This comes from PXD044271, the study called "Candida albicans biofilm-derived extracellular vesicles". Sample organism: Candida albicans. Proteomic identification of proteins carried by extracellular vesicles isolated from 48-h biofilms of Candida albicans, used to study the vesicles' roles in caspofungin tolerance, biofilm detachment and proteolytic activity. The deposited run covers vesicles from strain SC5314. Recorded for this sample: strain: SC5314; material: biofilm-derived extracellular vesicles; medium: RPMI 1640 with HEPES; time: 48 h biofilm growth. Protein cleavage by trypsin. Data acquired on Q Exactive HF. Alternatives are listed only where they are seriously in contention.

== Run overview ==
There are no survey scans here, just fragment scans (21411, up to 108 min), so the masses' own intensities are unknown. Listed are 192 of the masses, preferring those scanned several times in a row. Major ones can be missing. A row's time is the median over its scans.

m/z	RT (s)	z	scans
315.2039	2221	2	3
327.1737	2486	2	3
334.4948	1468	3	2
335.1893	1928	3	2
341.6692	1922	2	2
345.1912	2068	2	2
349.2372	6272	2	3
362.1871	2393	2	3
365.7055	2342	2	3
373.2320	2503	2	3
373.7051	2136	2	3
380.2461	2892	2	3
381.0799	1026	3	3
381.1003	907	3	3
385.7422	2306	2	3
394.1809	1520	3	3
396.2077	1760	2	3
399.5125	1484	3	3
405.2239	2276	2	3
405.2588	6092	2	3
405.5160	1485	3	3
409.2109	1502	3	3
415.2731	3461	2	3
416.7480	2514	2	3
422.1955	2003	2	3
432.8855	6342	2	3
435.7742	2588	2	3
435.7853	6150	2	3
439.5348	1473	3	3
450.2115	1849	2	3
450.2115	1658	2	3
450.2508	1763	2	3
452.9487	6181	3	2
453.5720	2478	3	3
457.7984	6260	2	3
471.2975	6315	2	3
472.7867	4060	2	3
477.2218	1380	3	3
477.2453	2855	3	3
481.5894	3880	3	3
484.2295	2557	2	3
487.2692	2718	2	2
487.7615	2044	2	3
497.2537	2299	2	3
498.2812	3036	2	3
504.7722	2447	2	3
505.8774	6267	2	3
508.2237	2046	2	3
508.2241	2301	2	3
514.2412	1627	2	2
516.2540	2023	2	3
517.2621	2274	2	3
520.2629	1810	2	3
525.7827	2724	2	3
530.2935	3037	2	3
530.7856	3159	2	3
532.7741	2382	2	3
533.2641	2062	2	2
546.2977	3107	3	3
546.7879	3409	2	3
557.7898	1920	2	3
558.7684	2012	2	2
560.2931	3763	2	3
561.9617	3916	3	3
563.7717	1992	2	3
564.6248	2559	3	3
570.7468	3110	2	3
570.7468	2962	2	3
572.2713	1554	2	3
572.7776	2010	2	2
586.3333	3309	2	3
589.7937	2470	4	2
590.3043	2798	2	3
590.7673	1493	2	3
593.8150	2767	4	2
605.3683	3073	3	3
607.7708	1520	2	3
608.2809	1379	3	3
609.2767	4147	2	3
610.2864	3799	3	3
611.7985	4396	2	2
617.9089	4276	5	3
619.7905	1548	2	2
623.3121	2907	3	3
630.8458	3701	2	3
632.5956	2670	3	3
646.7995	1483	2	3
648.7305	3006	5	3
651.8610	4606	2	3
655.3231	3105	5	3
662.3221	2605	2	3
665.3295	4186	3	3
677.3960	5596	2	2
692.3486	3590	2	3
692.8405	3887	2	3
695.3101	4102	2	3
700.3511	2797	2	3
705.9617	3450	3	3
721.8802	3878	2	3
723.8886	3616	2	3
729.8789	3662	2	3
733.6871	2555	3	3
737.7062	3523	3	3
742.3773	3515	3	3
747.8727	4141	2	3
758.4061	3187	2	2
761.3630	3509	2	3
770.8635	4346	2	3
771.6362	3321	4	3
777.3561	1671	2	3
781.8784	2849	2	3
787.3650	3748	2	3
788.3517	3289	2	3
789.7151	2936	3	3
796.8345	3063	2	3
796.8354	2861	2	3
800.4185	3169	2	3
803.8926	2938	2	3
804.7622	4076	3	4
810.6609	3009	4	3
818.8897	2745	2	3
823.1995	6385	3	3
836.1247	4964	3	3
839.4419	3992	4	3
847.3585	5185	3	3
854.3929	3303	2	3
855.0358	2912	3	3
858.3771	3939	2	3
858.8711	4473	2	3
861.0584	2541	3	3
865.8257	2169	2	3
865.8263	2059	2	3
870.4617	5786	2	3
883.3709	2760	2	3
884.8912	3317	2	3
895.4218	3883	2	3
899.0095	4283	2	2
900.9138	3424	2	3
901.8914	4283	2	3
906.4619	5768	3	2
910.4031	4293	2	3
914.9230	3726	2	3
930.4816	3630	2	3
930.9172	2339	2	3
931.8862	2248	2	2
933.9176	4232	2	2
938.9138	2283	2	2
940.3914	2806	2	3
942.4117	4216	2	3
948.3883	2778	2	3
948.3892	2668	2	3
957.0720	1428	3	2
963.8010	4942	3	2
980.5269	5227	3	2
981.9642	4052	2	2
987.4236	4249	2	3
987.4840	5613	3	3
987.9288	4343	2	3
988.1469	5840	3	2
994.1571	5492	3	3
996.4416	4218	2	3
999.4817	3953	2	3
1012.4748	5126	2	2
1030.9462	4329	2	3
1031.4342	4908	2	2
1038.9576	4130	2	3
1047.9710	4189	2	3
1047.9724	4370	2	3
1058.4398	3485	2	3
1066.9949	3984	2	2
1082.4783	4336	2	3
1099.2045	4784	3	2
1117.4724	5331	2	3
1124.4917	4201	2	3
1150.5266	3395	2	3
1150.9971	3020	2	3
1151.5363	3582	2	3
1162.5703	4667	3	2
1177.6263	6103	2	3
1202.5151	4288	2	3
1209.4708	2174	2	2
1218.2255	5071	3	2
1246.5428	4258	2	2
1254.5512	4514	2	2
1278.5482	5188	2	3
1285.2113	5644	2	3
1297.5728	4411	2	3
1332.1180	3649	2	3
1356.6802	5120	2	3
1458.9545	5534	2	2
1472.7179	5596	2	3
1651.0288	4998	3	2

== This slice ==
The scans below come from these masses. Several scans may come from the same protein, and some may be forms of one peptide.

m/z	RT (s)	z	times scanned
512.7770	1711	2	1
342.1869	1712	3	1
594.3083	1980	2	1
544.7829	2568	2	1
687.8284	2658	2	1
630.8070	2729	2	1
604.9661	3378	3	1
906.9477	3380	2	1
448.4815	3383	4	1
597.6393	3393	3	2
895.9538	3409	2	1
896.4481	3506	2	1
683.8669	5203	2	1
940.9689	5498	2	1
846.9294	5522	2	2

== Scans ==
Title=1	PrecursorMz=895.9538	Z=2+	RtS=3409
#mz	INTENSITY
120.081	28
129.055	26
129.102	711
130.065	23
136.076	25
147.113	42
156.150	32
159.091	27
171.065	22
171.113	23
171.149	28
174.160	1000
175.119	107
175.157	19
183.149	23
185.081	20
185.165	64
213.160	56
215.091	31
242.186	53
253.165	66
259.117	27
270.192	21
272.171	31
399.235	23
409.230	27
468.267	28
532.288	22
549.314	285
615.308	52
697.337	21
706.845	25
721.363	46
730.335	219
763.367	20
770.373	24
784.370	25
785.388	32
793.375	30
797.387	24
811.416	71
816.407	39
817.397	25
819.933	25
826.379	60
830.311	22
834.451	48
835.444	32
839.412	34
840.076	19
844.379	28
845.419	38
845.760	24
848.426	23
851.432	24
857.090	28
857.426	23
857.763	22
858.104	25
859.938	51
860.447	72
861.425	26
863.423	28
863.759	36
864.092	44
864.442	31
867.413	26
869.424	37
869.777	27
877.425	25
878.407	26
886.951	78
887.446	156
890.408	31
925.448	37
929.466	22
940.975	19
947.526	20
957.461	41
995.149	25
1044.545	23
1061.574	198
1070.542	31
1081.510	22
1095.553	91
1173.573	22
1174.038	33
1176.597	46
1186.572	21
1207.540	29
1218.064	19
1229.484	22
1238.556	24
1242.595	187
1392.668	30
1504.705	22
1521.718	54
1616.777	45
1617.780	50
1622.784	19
Proposed sequence: IRESEDNILGDNFLR
Certainty: very strong, 99%
Competing matches: -
Protein: Secreted aspartic protease 5 (SAP5, P43094)
Interpreted peaks: 120.081 (imm(F)), 175.119 (y1+), 253.165 (b2-NH3+), 270.192 (b2+), 399.235 (b3+), 532.288 (y4-NH3+), 549.314 (y4+), 615.308 (b5+), 721.363 (y6+), 730.335 (b6+), 834.451 (y7+), 839.412 (y14++), 844.379 (b7+), 886.951 (prec-H2O++), 887.446 (prec-NH3++), 929.466 (a8+), 947.526 (y8+), 957.461 (b8+), 1044.545 (y9-NH3+), 1061.574 (y9+), 1070.542 (b9+), 1176.597 (y10+), 1242.595 (b11+), 1392.668 (y12+), 1521.718 (y13+), 1616.777 (b14+), 1617.780 (b14+ isotope)

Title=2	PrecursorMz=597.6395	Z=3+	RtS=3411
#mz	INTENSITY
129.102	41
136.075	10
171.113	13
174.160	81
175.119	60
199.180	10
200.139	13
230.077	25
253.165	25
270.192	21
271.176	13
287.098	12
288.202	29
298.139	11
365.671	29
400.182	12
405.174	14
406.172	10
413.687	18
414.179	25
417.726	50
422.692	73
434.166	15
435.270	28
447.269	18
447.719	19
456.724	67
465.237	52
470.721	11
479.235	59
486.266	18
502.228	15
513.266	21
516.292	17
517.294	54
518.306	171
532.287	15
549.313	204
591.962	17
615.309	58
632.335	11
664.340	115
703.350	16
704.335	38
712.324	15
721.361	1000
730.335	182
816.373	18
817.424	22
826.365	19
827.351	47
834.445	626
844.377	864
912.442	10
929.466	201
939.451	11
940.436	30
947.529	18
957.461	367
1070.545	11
The same neutral mass as scan 1, in a different charge state and at about the same time. Recurring here: that scan's b7+, b8+, b9+, y1+, y4+, y6+, y7+ and y8+.
Proposed sequence: IRESEDNILGDNFLR
Certainty: very strong, 99%
Competing matches: -
Protein: Secreted aspartic protease 5 (SAP5, P43094)
Interpreted peaks: 171.113 (LG internal), 175.119 (y1+), 230.077 (DN internal), 253.165 (b2-NH3+), 270.192 (b2+), 271.176 (y2-NH3+), 287.098 (GDN internal), 288.202 (y2+), 365.671 (b6++), 400.182 (LGDN internal), 413.687 (b7-H2O++), 414.179 (b7-NH3++), 417.726 (y7++), 422.692 (b7++), 434.166 (GDNF internal), 435.270 (y3+), 470.721 (b8-NH3++), 479.235 (b8++), 486.266 (b4+), 502.228 (RESE internal), 532.287 (y4-NH3+), 549.313 (y4+), 591.962 (prec-NH3+++), 615.309 (b5+), 664.340 (y5+), 703.350 (y6-H2O+), 704.335 (y6-NH3+), 712.324 (b6-H2O+), 721.361 (y6+), 730.335 (b6+), 817.424 (y7-NH3+), 826.365 (b7-H2O+), 827.351 (b7-NH3+), 834.445 (y7+), 844.377 (b7+), 929.466 (a8+), 939.451 (b8-H2O+), 940.436 (b8-NH3+), 947.529 (y8+), 957.461 (b8+), 1070.545 (b9+)

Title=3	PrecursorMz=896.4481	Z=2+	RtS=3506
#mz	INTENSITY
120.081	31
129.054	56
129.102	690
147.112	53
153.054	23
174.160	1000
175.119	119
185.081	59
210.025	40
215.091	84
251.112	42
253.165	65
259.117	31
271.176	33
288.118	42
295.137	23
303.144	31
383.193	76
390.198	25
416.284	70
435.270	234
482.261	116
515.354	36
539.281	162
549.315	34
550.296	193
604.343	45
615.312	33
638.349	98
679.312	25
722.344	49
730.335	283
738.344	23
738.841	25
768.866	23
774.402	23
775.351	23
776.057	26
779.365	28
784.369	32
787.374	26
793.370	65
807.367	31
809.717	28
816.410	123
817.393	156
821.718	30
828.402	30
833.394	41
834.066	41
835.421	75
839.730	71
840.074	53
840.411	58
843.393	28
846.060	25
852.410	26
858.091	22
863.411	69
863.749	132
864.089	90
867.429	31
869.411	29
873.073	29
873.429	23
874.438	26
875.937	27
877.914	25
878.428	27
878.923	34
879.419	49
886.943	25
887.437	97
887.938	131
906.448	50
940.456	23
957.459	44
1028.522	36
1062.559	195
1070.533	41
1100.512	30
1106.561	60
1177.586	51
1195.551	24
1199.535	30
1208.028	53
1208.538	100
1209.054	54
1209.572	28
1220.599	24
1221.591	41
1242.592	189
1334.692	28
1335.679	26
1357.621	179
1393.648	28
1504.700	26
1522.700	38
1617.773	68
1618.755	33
Relative to scan 2, this peptide measures about 0.98 Da heavier. The peaks in common include that scan's b5+, b6+, b8+, b9+, y1+ and y3+. Shifted by that mass: scan 2's y4+ to 550.296, y6+ to 722.344, y7+ to 835.421.
Proposed sequence: IRESEDNILGDN[Deamidated]FLR
Certainty: very strong, 99%
Competing matches: -
Protein: Secreted aspartic protease 5 (SAP5, P43094)
Interpreted peaks: 120.081 (imm(F)), 175.119 (y1+), 253.165 (b2-NH3+), 271.176 (y2-NH3+), 435.270 (y3+), 550.296 (y4+), 615.312 (b5+), 679.312 (b12++), 722.344 (y6+), 730.335 (b6+), 835.421 (y7+), 887.437 (prec-H2O++), 887.938 (prec-NH3++), 957.459 (b8+), 1062.559 (y9+), 1070.533 (b9+), 1177.586 (y10+), 1242.592 (b11+), 1357.621 (b12+), 1393.648 (y12+), 1504.700 (b13+), 1522.700 (y13+), 1617.773 (b14+)

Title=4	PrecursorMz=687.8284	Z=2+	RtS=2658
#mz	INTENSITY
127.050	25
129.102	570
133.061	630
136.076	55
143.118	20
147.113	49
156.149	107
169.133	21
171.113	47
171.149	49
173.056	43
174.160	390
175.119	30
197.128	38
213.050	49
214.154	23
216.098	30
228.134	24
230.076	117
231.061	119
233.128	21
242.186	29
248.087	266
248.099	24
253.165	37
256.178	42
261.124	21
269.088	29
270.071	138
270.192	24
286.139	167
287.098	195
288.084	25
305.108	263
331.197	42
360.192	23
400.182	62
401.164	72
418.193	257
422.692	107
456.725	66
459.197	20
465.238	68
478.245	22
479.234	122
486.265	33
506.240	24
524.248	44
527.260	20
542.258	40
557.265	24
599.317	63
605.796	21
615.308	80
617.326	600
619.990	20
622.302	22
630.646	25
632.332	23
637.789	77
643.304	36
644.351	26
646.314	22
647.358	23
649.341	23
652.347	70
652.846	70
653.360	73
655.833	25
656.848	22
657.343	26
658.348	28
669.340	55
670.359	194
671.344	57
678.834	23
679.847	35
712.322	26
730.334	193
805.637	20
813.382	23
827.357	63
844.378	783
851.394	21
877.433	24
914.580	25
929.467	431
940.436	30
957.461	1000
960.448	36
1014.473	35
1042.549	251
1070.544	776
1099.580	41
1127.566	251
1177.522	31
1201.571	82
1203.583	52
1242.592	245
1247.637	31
Relative to scan 1, this peptide measures about 416.25 Da lighter. The peaks in common include that scan's b2+, b5+, b6+, b7+, b8+, b9+ and b11+. Shifted by that mass: scan 1's y4+ to 133.061 (y1+ here), y6+ to 305.108 (y3+ here), y7+ to 418.193 (y4+ here).
Proposed sequence: IRESEDNILGDN
Certainty: very strong, 99%
Competing matches: -
Protein: Secreted aspartic protease 5 (SAP5, P43094)
Interpreted peaks: 133.061 (y1+), 143.118 (LG-CO internal), 171.113 (LG internal), 173.056 (GD internal), 228.134 (NI internal), 230.076 (y2-H2O+), 231.061 (y2-NH3+), 248.087 (y2+), 253.165 (b2-NH3+), 270.192 (b2+), 286.139 (LGD internal), 287.098 (y3-H2O+), 288.084 (y3-NH3+), 305.108 (y3+), 400.182 (y4-H2O+), 401.164 (y4-NH3+), 418.193 (y4+), 422.692 (b7++), 479.234 (b8++), 486.265 (b4+), 527.260 (b9-NH3++), 615.308 (b5+), 712.322 (b6-H2O+), 730.334 (b6+), 827.357 (b7-NH3+), 844.378 (b7+), 929.467 (a8+), 940.436 (b8-NH3+), 957.461 (b8+), 1042.549 (a9+), 1070.544 (b9+), 1127.566 (b10+), 1242.592 (b11+)

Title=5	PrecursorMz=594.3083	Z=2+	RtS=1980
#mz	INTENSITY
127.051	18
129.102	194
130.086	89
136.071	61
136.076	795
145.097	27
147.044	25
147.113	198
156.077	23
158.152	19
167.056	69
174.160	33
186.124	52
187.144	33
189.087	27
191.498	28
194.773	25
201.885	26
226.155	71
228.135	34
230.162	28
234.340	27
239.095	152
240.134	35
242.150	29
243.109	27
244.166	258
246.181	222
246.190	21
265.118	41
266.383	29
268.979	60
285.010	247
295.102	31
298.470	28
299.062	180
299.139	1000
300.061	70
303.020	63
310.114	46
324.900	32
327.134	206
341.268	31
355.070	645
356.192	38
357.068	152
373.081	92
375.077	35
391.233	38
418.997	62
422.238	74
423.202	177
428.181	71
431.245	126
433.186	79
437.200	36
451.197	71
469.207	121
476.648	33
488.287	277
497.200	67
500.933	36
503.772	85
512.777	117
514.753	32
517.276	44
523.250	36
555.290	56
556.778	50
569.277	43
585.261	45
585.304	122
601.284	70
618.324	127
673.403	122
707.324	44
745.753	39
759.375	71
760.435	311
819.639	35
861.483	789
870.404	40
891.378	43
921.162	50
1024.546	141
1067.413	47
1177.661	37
Proposed sequence: YYTSGKPFPK
Certainty: very strong, 99%
Competing matches: -
Protein: Secreted aspartic protease 5 (SAP5, P43094)
Interpreted peaks: 129.102 (y1-H2O+), 130.086 (y1-NH3+), 136.076 (imm(Y)), 147.113 (y1+), 186.124 (GK internal), 189.087 (TS internal), 226.155 (y2-H2O+), 244.166 (y2+), 265.118 (YT internal), 299.139 (a2+), 327.134 (b2+), 391.233 (y3+), 422.238 (y8-H2O++), 428.181 (b3+), 431.245 (y8++), 488.287 (y4+), 497.200 (b4-H2O+), 503.772 (y9-H2O++), 512.777 (y9++), 585.304 (prec-H2O++), 673.403 (y6+), 760.435 (y7+), 861.483 (y8+), 1024.546 (y9+)

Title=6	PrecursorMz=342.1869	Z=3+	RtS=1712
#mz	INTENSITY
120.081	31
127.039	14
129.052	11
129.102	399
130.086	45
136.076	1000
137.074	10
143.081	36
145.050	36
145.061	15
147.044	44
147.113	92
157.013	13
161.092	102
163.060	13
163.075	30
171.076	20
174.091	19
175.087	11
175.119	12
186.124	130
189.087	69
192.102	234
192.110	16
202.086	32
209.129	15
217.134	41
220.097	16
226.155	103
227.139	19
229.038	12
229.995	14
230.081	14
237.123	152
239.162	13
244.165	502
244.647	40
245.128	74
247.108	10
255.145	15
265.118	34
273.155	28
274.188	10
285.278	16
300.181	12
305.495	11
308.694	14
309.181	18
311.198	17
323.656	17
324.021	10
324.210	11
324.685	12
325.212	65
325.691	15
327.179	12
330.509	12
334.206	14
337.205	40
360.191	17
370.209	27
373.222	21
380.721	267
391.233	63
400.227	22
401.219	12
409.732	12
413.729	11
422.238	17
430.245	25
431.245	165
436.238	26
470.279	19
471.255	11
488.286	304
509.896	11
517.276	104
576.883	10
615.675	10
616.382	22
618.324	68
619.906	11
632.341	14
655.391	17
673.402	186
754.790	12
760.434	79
Against scan 5, this peptide measures about 163.06 Da lighter. Recurring here: scan 5's y1+, y2+, y3+, y4+, y6+, y7+ and y8++. Moved by the same mass: scan 5's b3+ to 265.118 (b2+ here).
Proposed sequence: YTSGKPFPK
Certainty: very strong, 99%
Competing matches: -
Protein: Secreted aspartic protease 5 (SAP5, P43094)
Interpreted peaks: 120.081 (imm(F)), 129.102 (y1-H2O+), 130.086 (y1-NH3+), 136.076 (imm(Y)), 145.061 (SG internal), 147.113 (y1+), 161.092 (TS-CO internal), 171.076 (TS-H2O internal), 186.124 (GK internal), 189.087 (TS internal), 217.134 (PF-CO internal), 226.155 (y2-H2O+), 227.139 (y2-NH3+), 237.123 (a2+), 244.165 (y2+), 244.647 (y4++), 245.128 (PF internal), 247.108 (b2-H2O+), 255.145 (SGK-H2O internal), 265.118 (b2+), 273.155 (SGK internal), 300.181 (y5-NH3++), 308.694 (y5++), 337.205 (y6++), 370.209 (SGKP internal), 373.222 (y3-H2O+), 380.721 (y7++), 391.233 (y3+), 422.238 (y8-H2O++), 430.245 (GKPF internal), 431.245 (y8++), 470.279 (y4-H2O+), 471.255 (y4-NH3+), 488.286 (y4+), 616.382 (y5+), 673.402 (y6+), 760.434 (y7+)

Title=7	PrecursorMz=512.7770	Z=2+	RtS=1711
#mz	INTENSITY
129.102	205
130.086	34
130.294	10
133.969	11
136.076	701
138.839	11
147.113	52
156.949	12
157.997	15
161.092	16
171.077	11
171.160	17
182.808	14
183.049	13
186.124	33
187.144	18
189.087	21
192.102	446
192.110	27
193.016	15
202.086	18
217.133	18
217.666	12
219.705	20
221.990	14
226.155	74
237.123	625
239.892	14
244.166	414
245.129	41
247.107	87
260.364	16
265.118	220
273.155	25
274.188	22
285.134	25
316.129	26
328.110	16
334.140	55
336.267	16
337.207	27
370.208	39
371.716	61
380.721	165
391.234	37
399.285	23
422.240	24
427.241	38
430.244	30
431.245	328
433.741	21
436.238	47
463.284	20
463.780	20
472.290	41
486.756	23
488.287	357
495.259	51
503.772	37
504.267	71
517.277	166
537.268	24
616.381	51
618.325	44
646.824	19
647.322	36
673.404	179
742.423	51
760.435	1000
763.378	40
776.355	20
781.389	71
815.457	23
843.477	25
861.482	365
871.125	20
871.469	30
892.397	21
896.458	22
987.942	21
Same neutral mass as scan 6, at another charge and at about the same time. Recurring here: scan 6's y3+, y4+, y5+, y6+, y6++, y7+, y7++ and y8++.
Proposed sequence: YTSGKPFPK
Certainty: very strong, 99%
Competing matches: -
Protein: Secreted aspartic protease 5 (SAP5, P43094)
Interpreted peaks: 129.102 (y1-H2O+), 130.086 (y1-NH3+), 136.076 (imm(Y)), 147.113 (y1+), 161.092 (TS-CO internal), 171.077 (TS-H2O internal), 186.124 (GK internal), 189.087 (TS internal), 217.133 (PF-CO internal), 226.155 (y2-H2O+), 237.123 (a2+), 244.166 (y2+), 245.129 (PF internal), 247.107 (b2-H2O+), 265.118 (b2+), 273.155 (SGK internal), 334.140 (b3-H2O+), 337.207 (y6++), 370.208 (SGKP internal), 371.716 (y7-H2O++), 380.721 (y7++), 391.234 (y3+), 422.240 (y8-H2O++), 430.244 (GKPF internal), 431.245 (y8++), 488.287 (y4+), 503.772 (prec-H2O++), 504.267 (prec-NH3++), 537.268 (b5+), 616.381 (y5+), 673.404 (y6+), 742.423 (y7-H2O+), 760.435 (y7+), 763.378 (b7-H2O+), 781.389 (b7+), 843.477 (y8-H2O+), 861.482 (y8+)

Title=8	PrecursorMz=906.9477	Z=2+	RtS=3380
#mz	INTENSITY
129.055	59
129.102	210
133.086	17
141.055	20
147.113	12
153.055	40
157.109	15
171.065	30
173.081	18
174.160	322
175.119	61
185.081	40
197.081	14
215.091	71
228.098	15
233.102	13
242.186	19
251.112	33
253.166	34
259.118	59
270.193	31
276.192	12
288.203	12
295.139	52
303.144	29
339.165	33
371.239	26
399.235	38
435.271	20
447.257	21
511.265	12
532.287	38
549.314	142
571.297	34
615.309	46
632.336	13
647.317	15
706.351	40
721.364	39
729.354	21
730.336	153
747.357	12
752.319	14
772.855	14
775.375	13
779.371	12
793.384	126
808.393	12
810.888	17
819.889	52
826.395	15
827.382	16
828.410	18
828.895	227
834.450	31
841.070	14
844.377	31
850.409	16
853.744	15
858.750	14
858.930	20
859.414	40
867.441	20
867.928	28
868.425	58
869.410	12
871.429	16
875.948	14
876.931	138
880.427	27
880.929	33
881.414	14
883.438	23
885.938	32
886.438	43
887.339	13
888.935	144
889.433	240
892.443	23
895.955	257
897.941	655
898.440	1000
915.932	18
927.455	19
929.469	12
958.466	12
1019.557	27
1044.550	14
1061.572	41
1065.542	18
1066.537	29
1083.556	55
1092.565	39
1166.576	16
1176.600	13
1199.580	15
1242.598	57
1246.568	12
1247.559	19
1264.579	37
Against scan 2, this peptide measures about 21.98 Da heavier. Recurring here: scan 2's b2+, y1+, y2+, y3+, y4+, y6+ and y7+. Moved by the same mass: scan 2's b6+ to 752.319.
Proposed sequence: IRESEDNILGDNFLR and a sodium ion in place of a proton (+21.982 Da), position not fixed by the fragments
Certainty: moderate, 75%
Competing matches: other - very weak, 25%
Protein: Secreted aspartic protease 5 (SAP5, P43094), if the peptide is right
Interpreted peaks: 157.109 (y1-H2O+), 175.119 (y1+), 253.166 (b2-NH3+), 270.193 (b2+), 288.203 (y2+), 371.239 (a3+), 399.235 (b3+), 435.271 (y3+), 532.287 (y4-NH3+), 549.314 (y4+), 647.317 (y5-NH3+), 721.364 (y6+), 752.319 (b6+), 810.888 (b14-H2O++), 819.889 (b14++), 834.450 (y7+), 850.409 (y14++), 897.941 (prec-H2O++), 898.440 (prec-NH3++), 1044.550 (y9-NH3+), 1061.572 (y9+), 1176.600 (y10+), 1246.568 (b11-H2O+), 1247.559 (b11-NH3+), 1264.579 (b11+)

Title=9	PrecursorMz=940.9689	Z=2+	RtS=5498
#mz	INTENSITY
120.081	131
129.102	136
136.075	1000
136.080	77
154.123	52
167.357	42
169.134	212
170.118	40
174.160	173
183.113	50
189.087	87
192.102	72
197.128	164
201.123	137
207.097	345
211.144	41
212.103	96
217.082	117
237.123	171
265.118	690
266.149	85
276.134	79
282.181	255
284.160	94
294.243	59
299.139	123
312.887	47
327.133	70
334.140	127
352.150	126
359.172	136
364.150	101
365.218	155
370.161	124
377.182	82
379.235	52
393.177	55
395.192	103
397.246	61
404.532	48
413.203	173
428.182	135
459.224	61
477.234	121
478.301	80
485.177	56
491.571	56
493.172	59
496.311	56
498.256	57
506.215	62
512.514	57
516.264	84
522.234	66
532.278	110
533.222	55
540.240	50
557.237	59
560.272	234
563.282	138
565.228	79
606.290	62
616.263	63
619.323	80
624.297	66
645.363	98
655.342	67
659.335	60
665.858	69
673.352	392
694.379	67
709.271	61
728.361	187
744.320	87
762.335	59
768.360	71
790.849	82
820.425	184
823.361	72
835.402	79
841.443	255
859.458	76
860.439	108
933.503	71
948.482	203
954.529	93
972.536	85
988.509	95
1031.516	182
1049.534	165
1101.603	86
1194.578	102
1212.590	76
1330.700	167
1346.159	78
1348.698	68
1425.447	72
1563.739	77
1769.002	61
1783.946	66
Proposed sequence: ISVPVSEFLFQTYYTS
Certainty: very strong, 99%
Competing matches: -
Protein: Secreted aspartic protease 5 (SAP5, P43094)
Interpreted peaks: 120.081 (imm(F)), 136.075 (imm(Y)), 183.113 (b2-H2O+), 189.087 (y2-H2O+), 201.123 (b2+), 207.097 (y2+), 266.149 (SVP-H2O internal), 282.181 (b3-H2O+), 284.160 (SVP internal), 352.150 (y3-H2O+), 359.172 (FQT-H2O internal), 364.150 (SEF internal), 370.161 (y3+), 377.182 (FQT internal), 379.235 (b4-H2O+), 393.177 (QTY internal), 397.246 (b4+), 413.203 (PVSE internal), 428.182 (TYY internal), 477.234 (SEFL internal), 478.301 (b5-H2O+), 496.311 (b5+), 533.222 (y4+), 560.272 (PVSEF internal), 616.263 (y5-H2O+), 673.352 (PVSEFL internal), 694.379 (b7-H2O+), 744.320 (y6-H2O+), 762.335 (y6+), 841.443 (b8-H2O+), 859.458 (b8+), 954.529 (b9-H2O+), 972.536 (b9+), 1101.603 (b10-H2O+), 1330.700 (b12-H2O+), 1348.698 (b12+), 1563.739 (y13-H2O+)

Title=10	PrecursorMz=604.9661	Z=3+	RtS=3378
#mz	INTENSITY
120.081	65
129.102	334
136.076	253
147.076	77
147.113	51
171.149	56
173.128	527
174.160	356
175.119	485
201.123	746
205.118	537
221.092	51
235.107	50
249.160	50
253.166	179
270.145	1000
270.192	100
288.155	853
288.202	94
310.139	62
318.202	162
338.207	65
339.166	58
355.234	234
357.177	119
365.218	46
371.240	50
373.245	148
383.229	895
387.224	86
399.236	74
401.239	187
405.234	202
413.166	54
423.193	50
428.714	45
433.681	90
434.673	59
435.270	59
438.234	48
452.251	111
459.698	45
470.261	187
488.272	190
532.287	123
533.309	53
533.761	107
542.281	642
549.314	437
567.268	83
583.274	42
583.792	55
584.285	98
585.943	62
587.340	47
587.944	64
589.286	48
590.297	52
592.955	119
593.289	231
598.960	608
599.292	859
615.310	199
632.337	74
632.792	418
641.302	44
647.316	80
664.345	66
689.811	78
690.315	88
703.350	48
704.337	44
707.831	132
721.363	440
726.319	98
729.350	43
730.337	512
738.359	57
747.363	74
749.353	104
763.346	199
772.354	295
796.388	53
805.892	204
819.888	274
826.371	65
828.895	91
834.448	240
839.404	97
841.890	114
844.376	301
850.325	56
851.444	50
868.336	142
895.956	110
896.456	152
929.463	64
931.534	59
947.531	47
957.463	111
Proposed sequence: none found

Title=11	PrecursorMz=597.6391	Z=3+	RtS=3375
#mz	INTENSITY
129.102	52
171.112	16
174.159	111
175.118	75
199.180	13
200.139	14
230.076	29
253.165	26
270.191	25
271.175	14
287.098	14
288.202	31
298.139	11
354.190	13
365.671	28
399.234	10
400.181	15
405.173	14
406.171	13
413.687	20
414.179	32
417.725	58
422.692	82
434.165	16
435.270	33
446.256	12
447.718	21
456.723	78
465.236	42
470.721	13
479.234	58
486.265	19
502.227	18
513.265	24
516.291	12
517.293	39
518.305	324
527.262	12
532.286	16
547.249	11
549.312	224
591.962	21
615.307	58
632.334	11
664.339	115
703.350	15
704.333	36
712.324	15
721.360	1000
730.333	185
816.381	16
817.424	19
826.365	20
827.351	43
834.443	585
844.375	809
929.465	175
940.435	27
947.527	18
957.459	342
The same precursor as scan 2. Recurring here: that scan's y2+, y3+, y4+, y5+, y6+, y7+, y7++ and y8+.
Proposed sequence: IRESEDNILGDNFLR
Certainty: very strong, 99%
Competing matches: -
Protein: Secreted aspartic protease 5 (SAP5, P43094)
Interpreted peaks: 171.112 (LG internal), 175.118 (y1+), 230.076 (DN internal), 253.165 (b2-NH3+), 270.191 (b2+), 271.175 (y2-NH3+), 287.098 (GDN internal), 288.202 (y2+), 365.671 (b6++), 399.234 (b3+), 400.181 (LGDN internal), 413.687 (b7-H2O++), 414.179 (b7-NH3++), 417.725 (y7++), 422.692 (b7++), 434.165 (GDNF internal), 435.270 (y3+), 470.721 (b8-NH3++), 479.234 (b8++), 486.265 (b4+), 502.227 (RESE internal), 527.262 (b9-NH3++), 532.286 (y4-NH3+), 549.312 (y4+), 591.962 (prec-NH3+++), 615.307 (b5+), 664.339 (y5+), 703.350 (y6-H2O+), 704.333 (y6-NH3+), 712.324 (b6-H2O+), 721.360 (y6+), 730.333 (b6+), 816.381 (a7+), 817.424 (y7-NH3+), 826.365 (b7-H2O+), 827.351 (b7-NH3+), 834.443 (y7+), 844.375 (b7+), 929.465 (a8+), 940.435 (b8-NH3+), 947.527 (y8+), 957.459 (b8+)

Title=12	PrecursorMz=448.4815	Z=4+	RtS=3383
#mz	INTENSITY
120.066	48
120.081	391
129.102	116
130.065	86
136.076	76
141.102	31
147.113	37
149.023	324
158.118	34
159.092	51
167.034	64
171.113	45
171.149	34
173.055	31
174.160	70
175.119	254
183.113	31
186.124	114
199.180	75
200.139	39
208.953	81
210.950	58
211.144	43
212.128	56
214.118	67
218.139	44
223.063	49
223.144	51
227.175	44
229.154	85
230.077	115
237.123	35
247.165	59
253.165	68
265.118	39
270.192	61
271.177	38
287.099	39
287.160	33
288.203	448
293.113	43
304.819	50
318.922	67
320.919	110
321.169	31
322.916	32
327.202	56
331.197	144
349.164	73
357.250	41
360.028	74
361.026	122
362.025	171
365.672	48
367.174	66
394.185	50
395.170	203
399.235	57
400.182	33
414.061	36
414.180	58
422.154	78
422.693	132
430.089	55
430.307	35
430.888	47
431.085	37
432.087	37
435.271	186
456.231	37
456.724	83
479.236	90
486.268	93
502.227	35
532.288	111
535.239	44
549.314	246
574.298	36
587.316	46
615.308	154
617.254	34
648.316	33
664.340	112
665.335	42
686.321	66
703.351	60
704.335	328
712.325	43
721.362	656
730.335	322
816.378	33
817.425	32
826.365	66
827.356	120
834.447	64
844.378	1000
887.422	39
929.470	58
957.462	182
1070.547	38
Same neutral mass as scan 2, at another charge and at about the same time. Recurring here: scan 2's b9+, y1+, y2+, y3+, y4+, y5+, y6+ and y7+.
Proposed sequence: IRESEDNILGDNFLR
Certainty: very strong, 99%
Competing matches: -
Protein: Secreted aspartic protease 5 (SAP5, P43094)
Interpreted peaks: 120.081 (imm(F)), 171.113 (LG internal), 173.055 (GD internal), 175.119 (y1+), 199.180 (IL-CO internal), 218.139 (y3++), 227.175 (IL internal), 230.077 (DN internal), 253.165 (b2-NH3+), 270.192 (b2+), 271.177 (y2-NH3+), 287.099 (GDN internal), 288.203 (y2+), 365.672 (b6++), 399.235 (b3+), 400.182 (LGDN internal), 414.180 (b7-NH3++), 422.693 (b7++), 435.271 (y3+), 479.236 (b8++), 486.268 (b4+), 502.227 (RESE internal), 532.288 (y4-NH3+), 549.314 (y4+), 587.316 (a5+), 615.308 (b5+), 664.340 (y5+), 703.351 (y6-H2O+), 704.335 (y6-NH3+), 712.325 (b6-H2O+), 721.362 (y6+), 730.335 (b6+), 816.378 (a7+), 817.425 (y7-NH3+), 826.365 (b7-H2O+), 827.356 (b7-NH3+), 834.447 (y7+), 844.378 (b7+), 929.470 (a8+), 957.462 (b8+), 1070.547 (b9+)

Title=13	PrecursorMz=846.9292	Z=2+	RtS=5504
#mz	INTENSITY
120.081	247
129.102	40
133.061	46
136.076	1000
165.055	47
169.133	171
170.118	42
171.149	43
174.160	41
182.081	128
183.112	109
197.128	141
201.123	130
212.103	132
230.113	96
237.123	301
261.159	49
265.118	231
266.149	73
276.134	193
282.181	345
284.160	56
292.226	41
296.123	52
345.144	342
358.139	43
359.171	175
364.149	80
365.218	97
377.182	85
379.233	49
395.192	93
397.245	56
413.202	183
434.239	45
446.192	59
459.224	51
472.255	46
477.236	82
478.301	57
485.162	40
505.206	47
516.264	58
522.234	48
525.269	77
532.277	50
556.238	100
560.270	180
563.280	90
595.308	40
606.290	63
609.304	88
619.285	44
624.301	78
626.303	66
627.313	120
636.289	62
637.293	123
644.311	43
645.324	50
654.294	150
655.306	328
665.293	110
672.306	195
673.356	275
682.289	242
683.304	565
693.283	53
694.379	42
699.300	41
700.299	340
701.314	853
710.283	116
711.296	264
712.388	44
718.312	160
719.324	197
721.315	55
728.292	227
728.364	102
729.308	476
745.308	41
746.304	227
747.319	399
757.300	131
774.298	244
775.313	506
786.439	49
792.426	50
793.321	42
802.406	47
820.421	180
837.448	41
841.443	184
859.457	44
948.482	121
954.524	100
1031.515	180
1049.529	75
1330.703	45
Against scan 9, this peptide measures about 188.08 Da lighter. The peaks in common include scan 9's b2+, b4+ and b8+. Shifted by that mass: that scan's y3+ to 182.081 (y1+ here), y4+ to 345.144 (y2+ here).
Proposed sequence: ISVPVSEFLFQTYY
Certainty: very strong, 99%
Competing matches: -
Protein: Secreted aspartic protease 5 (SAP5, P43094)
Interpreted peaks: 120.081 (imm(F)), 136.076 (imm(Y)), 182.081 (y1+), 183.112 (b2-H2O+), 201.123 (b2+), 266.149 (SVP-H2O internal), 282.181 (b3-H2O+), 284.160 (SVP internal), 345.144 (y2+), 359.171 (FQT-H2O internal), 364.149 (SEF internal), 377.182 (FQT internal), 379.233 (b4-H2O+), 397.245 (b4+), 413.202 (PVSE internal), 446.192 (y3+), 477.236 (SEFL internal), 478.301 (b5-H2O+), 556.238 (y4-H2O+), 560.270 (PVSEF internal), 673.356 (PVSEFL internal), 694.379 (b7-H2O+), 712.388 (b7+), 721.315 (y5+), 841.443 (b8-H2O+), 859.457 (b8+), 954.524 (b9-H2O+), 1330.703 (b12-H2O+)

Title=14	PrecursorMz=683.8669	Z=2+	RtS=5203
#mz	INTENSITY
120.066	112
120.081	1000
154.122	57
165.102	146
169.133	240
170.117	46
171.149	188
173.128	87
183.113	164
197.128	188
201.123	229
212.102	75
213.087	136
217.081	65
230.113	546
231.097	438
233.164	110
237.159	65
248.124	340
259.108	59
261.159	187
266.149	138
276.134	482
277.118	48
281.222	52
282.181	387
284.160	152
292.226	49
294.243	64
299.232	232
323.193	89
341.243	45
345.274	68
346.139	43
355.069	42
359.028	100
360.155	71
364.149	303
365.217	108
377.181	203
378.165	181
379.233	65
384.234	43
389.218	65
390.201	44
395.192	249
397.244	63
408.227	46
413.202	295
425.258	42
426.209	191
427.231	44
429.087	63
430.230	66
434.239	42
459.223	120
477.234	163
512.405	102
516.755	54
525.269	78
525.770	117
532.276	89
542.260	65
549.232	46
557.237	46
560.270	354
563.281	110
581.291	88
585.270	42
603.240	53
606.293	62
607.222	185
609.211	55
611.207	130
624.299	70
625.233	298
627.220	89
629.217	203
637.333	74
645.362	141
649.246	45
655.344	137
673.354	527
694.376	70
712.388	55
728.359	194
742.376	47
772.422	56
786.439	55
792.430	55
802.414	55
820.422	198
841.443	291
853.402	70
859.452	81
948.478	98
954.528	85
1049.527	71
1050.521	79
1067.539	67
Relative to scan 13, this peptide measures about 326.12 Da lighter. The peaks in common include scan 13's b2+, b4+, b7+ and b8+. Moved by the same mass: that scan's y3+ to 120.066 (y1+ here), y5+ to 395.192 (y3+ here).
Proposed sequence: ISVPVSEFLFQT
Certainty: very strong, 99%
Competing matches: -
Protein: Secreted aspartic protease 5 (SAP5, P43094)
Interpreted peaks: 120.066 (y1+), 120.081 (imm(F)), 173.128 (a2+), 183.113 (b2-H2O+), 201.123 (b2+), 230.113 (y2-H2O+), 231.097 (y2-NH3+), 248.124 (y2+), 266.149 (SVP-H2O internal), 282.181 (b3-H2O+), 284.160 (SVP internal), 346.139 (SEF-H2O internal), 364.149 (SEF internal), 377.181 (y3-H2O+), 378.165 (y3-NH3+), 379.233 (b4-H2O+), 389.218 (LFQ internal), 390.201 (EFL internal), 395.192 (y3+), 397.244 (b4+), 408.227 (FLF internal), 413.202 (PVSE internal), 477.234 (SEFL internal), 560.270 (PVSEF internal), 637.333 (y5-H2O+), 655.344 (y5+), 673.354 (PVSEFL internal), 694.376 (b7-H2O+), 712.388 (b7+), 841.443 (b8-H2O+), 853.402 (y7-H2O+), 859.452 (b8+), 954.528 (b9-H2O+), 1049.527 (y9-H2O+), 1050.521 (y9-NH3+), 1067.539 (y9+)

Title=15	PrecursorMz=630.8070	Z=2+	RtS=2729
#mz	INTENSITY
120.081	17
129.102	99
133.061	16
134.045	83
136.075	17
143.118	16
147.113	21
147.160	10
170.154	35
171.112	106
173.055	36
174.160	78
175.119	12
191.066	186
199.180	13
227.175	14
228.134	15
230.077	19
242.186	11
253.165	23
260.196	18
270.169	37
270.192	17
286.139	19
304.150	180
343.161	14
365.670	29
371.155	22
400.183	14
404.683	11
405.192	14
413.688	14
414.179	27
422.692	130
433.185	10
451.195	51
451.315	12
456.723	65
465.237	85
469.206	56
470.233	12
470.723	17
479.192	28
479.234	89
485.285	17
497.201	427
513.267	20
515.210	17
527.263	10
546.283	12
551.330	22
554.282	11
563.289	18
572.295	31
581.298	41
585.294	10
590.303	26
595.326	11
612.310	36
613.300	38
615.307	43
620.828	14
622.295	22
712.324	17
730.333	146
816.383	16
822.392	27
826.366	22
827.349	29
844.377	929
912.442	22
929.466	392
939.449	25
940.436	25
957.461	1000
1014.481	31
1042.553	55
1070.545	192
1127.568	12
Relative to scan 4, the neutral mass is about 114.04 Da lighter. Shared peaks include scan 4's b5+, b6+, b7+, b7++, b8+, b8++, b9+ and b10+. Moved by the same mass: that scan's y2+ to 134.045 (y1+ here), y3+ to 191.066 (y2+ here), y4+ to 304.150 (y3+ here).
Proposed sequence: IRESEDNILGD
Certainty: very strong, 99%
Competing matches: -
Protein: Secreted aspartic protease 5 (SAP5, P43094)
Interpreted peaks: 134.045 (y1+), 143.118 (LG-CO internal), 171.112 (LG internal), 173.055 (y2-H2O+), 191.066 (y2+), 199.180 (IL-CO internal), 227.175 (IL internal), 228.134 (NI internal), 230.077 (DN internal), 253.165 (b2-NH3+), 270.192 (b2+), 286.139 (y3-H2O+), 304.150 (y3+), 343.161 (DNI internal), 365.670 (b6++), 413.688 (b7-H2O++), 414.179 (b7-NH3++), 422.692 (b7++), 470.233 (b8-H2O++), 470.723 (b8-NH3++), 479.234 (b8++), 513.267 (y5-H2O+), 527.263 (b9-NH3++), 615.307 (b5+), 622.295 (prec-NH3++), 712.324 (b6-H2O+), 730.333 (b6+), 816.383 (a7+), 826.366 (b7-H2O+), 827.349 (b7-NH3+), 844.377 (b7+), 929.466 (a8+), 939.449 (b8-H2O+), 940.436 (b8-NH3+), 957.461 (b8+), 1042.553 (a9+), 1070.545 (b9+), 1127.568 (b10+)

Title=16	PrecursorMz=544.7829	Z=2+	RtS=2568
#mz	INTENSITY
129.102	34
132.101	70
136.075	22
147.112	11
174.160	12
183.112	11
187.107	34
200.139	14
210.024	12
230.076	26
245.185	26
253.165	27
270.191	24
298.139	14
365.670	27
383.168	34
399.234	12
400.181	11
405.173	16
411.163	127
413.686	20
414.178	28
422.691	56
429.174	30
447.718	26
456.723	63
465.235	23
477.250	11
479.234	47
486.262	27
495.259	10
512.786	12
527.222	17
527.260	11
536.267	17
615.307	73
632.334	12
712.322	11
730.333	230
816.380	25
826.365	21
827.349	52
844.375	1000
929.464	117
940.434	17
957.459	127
Relative to scan 15, the neutral mass is about 172.05 Da lighter. Recurring here: scan 15's b2+, b5+, b6+, b6++, b7+, b7++, b8+ and b8++. Moved by the same mass: that scan's y3+ to 132.101 (y1+ here).
Proposed sequence: IRESEDNIL
Certainty: very strong, 99%
Competing matches: -
Protein: Secreted aspartic protease 5 (SAP5, P43094)
Interpreted peaks: 132.101 (y1+), 230.076 (DN internal), 245.185 (y2+), 253.165 (b2-NH3+), 270.191 (b2+), 365.670 (b6++), 399.234 (b3+), 413.686 (b7-H2O++), 414.178 (b7-NH3++), 422.691 (b7++), 479.234 (b8++), 486.262 (b4+), 536.267 (prec-NH3++), 615.307 (b5+), 712.322 (b6-H2O+), 730.333 (b6+), 816.380 (a7+), 826.365 (b7-H2O+), 827.349 (b7-NH3+), 844.375 (b7+), 929.464 (a8+), 940.434 (b8-NH3+), 957.459 (b8+)

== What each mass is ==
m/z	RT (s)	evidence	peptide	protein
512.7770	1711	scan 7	YTSGKPFPK	SAP5
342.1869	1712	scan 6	YTSGKPFPK	SAP5
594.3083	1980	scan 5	YYTSGKPFPK	SAP5
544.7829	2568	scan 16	IRESEDNIL	SAP5
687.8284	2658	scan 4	IRESEDNILGDN	SAP5
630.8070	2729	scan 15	IRESEDNILGD	SAP5
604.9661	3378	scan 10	unknown	-
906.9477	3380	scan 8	IRESEDNILGDNFLR with a sodium ion in place of a proton (+21.982 Da) (unlocalised) (uncertain)	SAP5, if the peptide is right
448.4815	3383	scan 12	IRESEDNILGDNFLR	SAP5
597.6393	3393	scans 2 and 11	IRESEDNILGDNFLR	SAP5
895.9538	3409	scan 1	IRESEDNILGDNFLR	SAP5
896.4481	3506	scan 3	IRESEDNILGDN[Deamidated]FLR	SAP5
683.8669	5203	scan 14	ISVPVSEFLFQT	SAP5
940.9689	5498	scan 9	ISVPVSEFLFQTYYTS	SAP5
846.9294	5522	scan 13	ISVPVSEFLFQTYY	SAP5

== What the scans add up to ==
- Scans 1, 2, 3, 4, 5, 6, 7, 9, 11, 12, 13, 14, 15 and 16: 9 peptides of Secreted aspartic protease 5 (SAP5, P43094). These scans cover residues 348-369 and 374-388 of its 418 residues. Scan 8 may belong here too.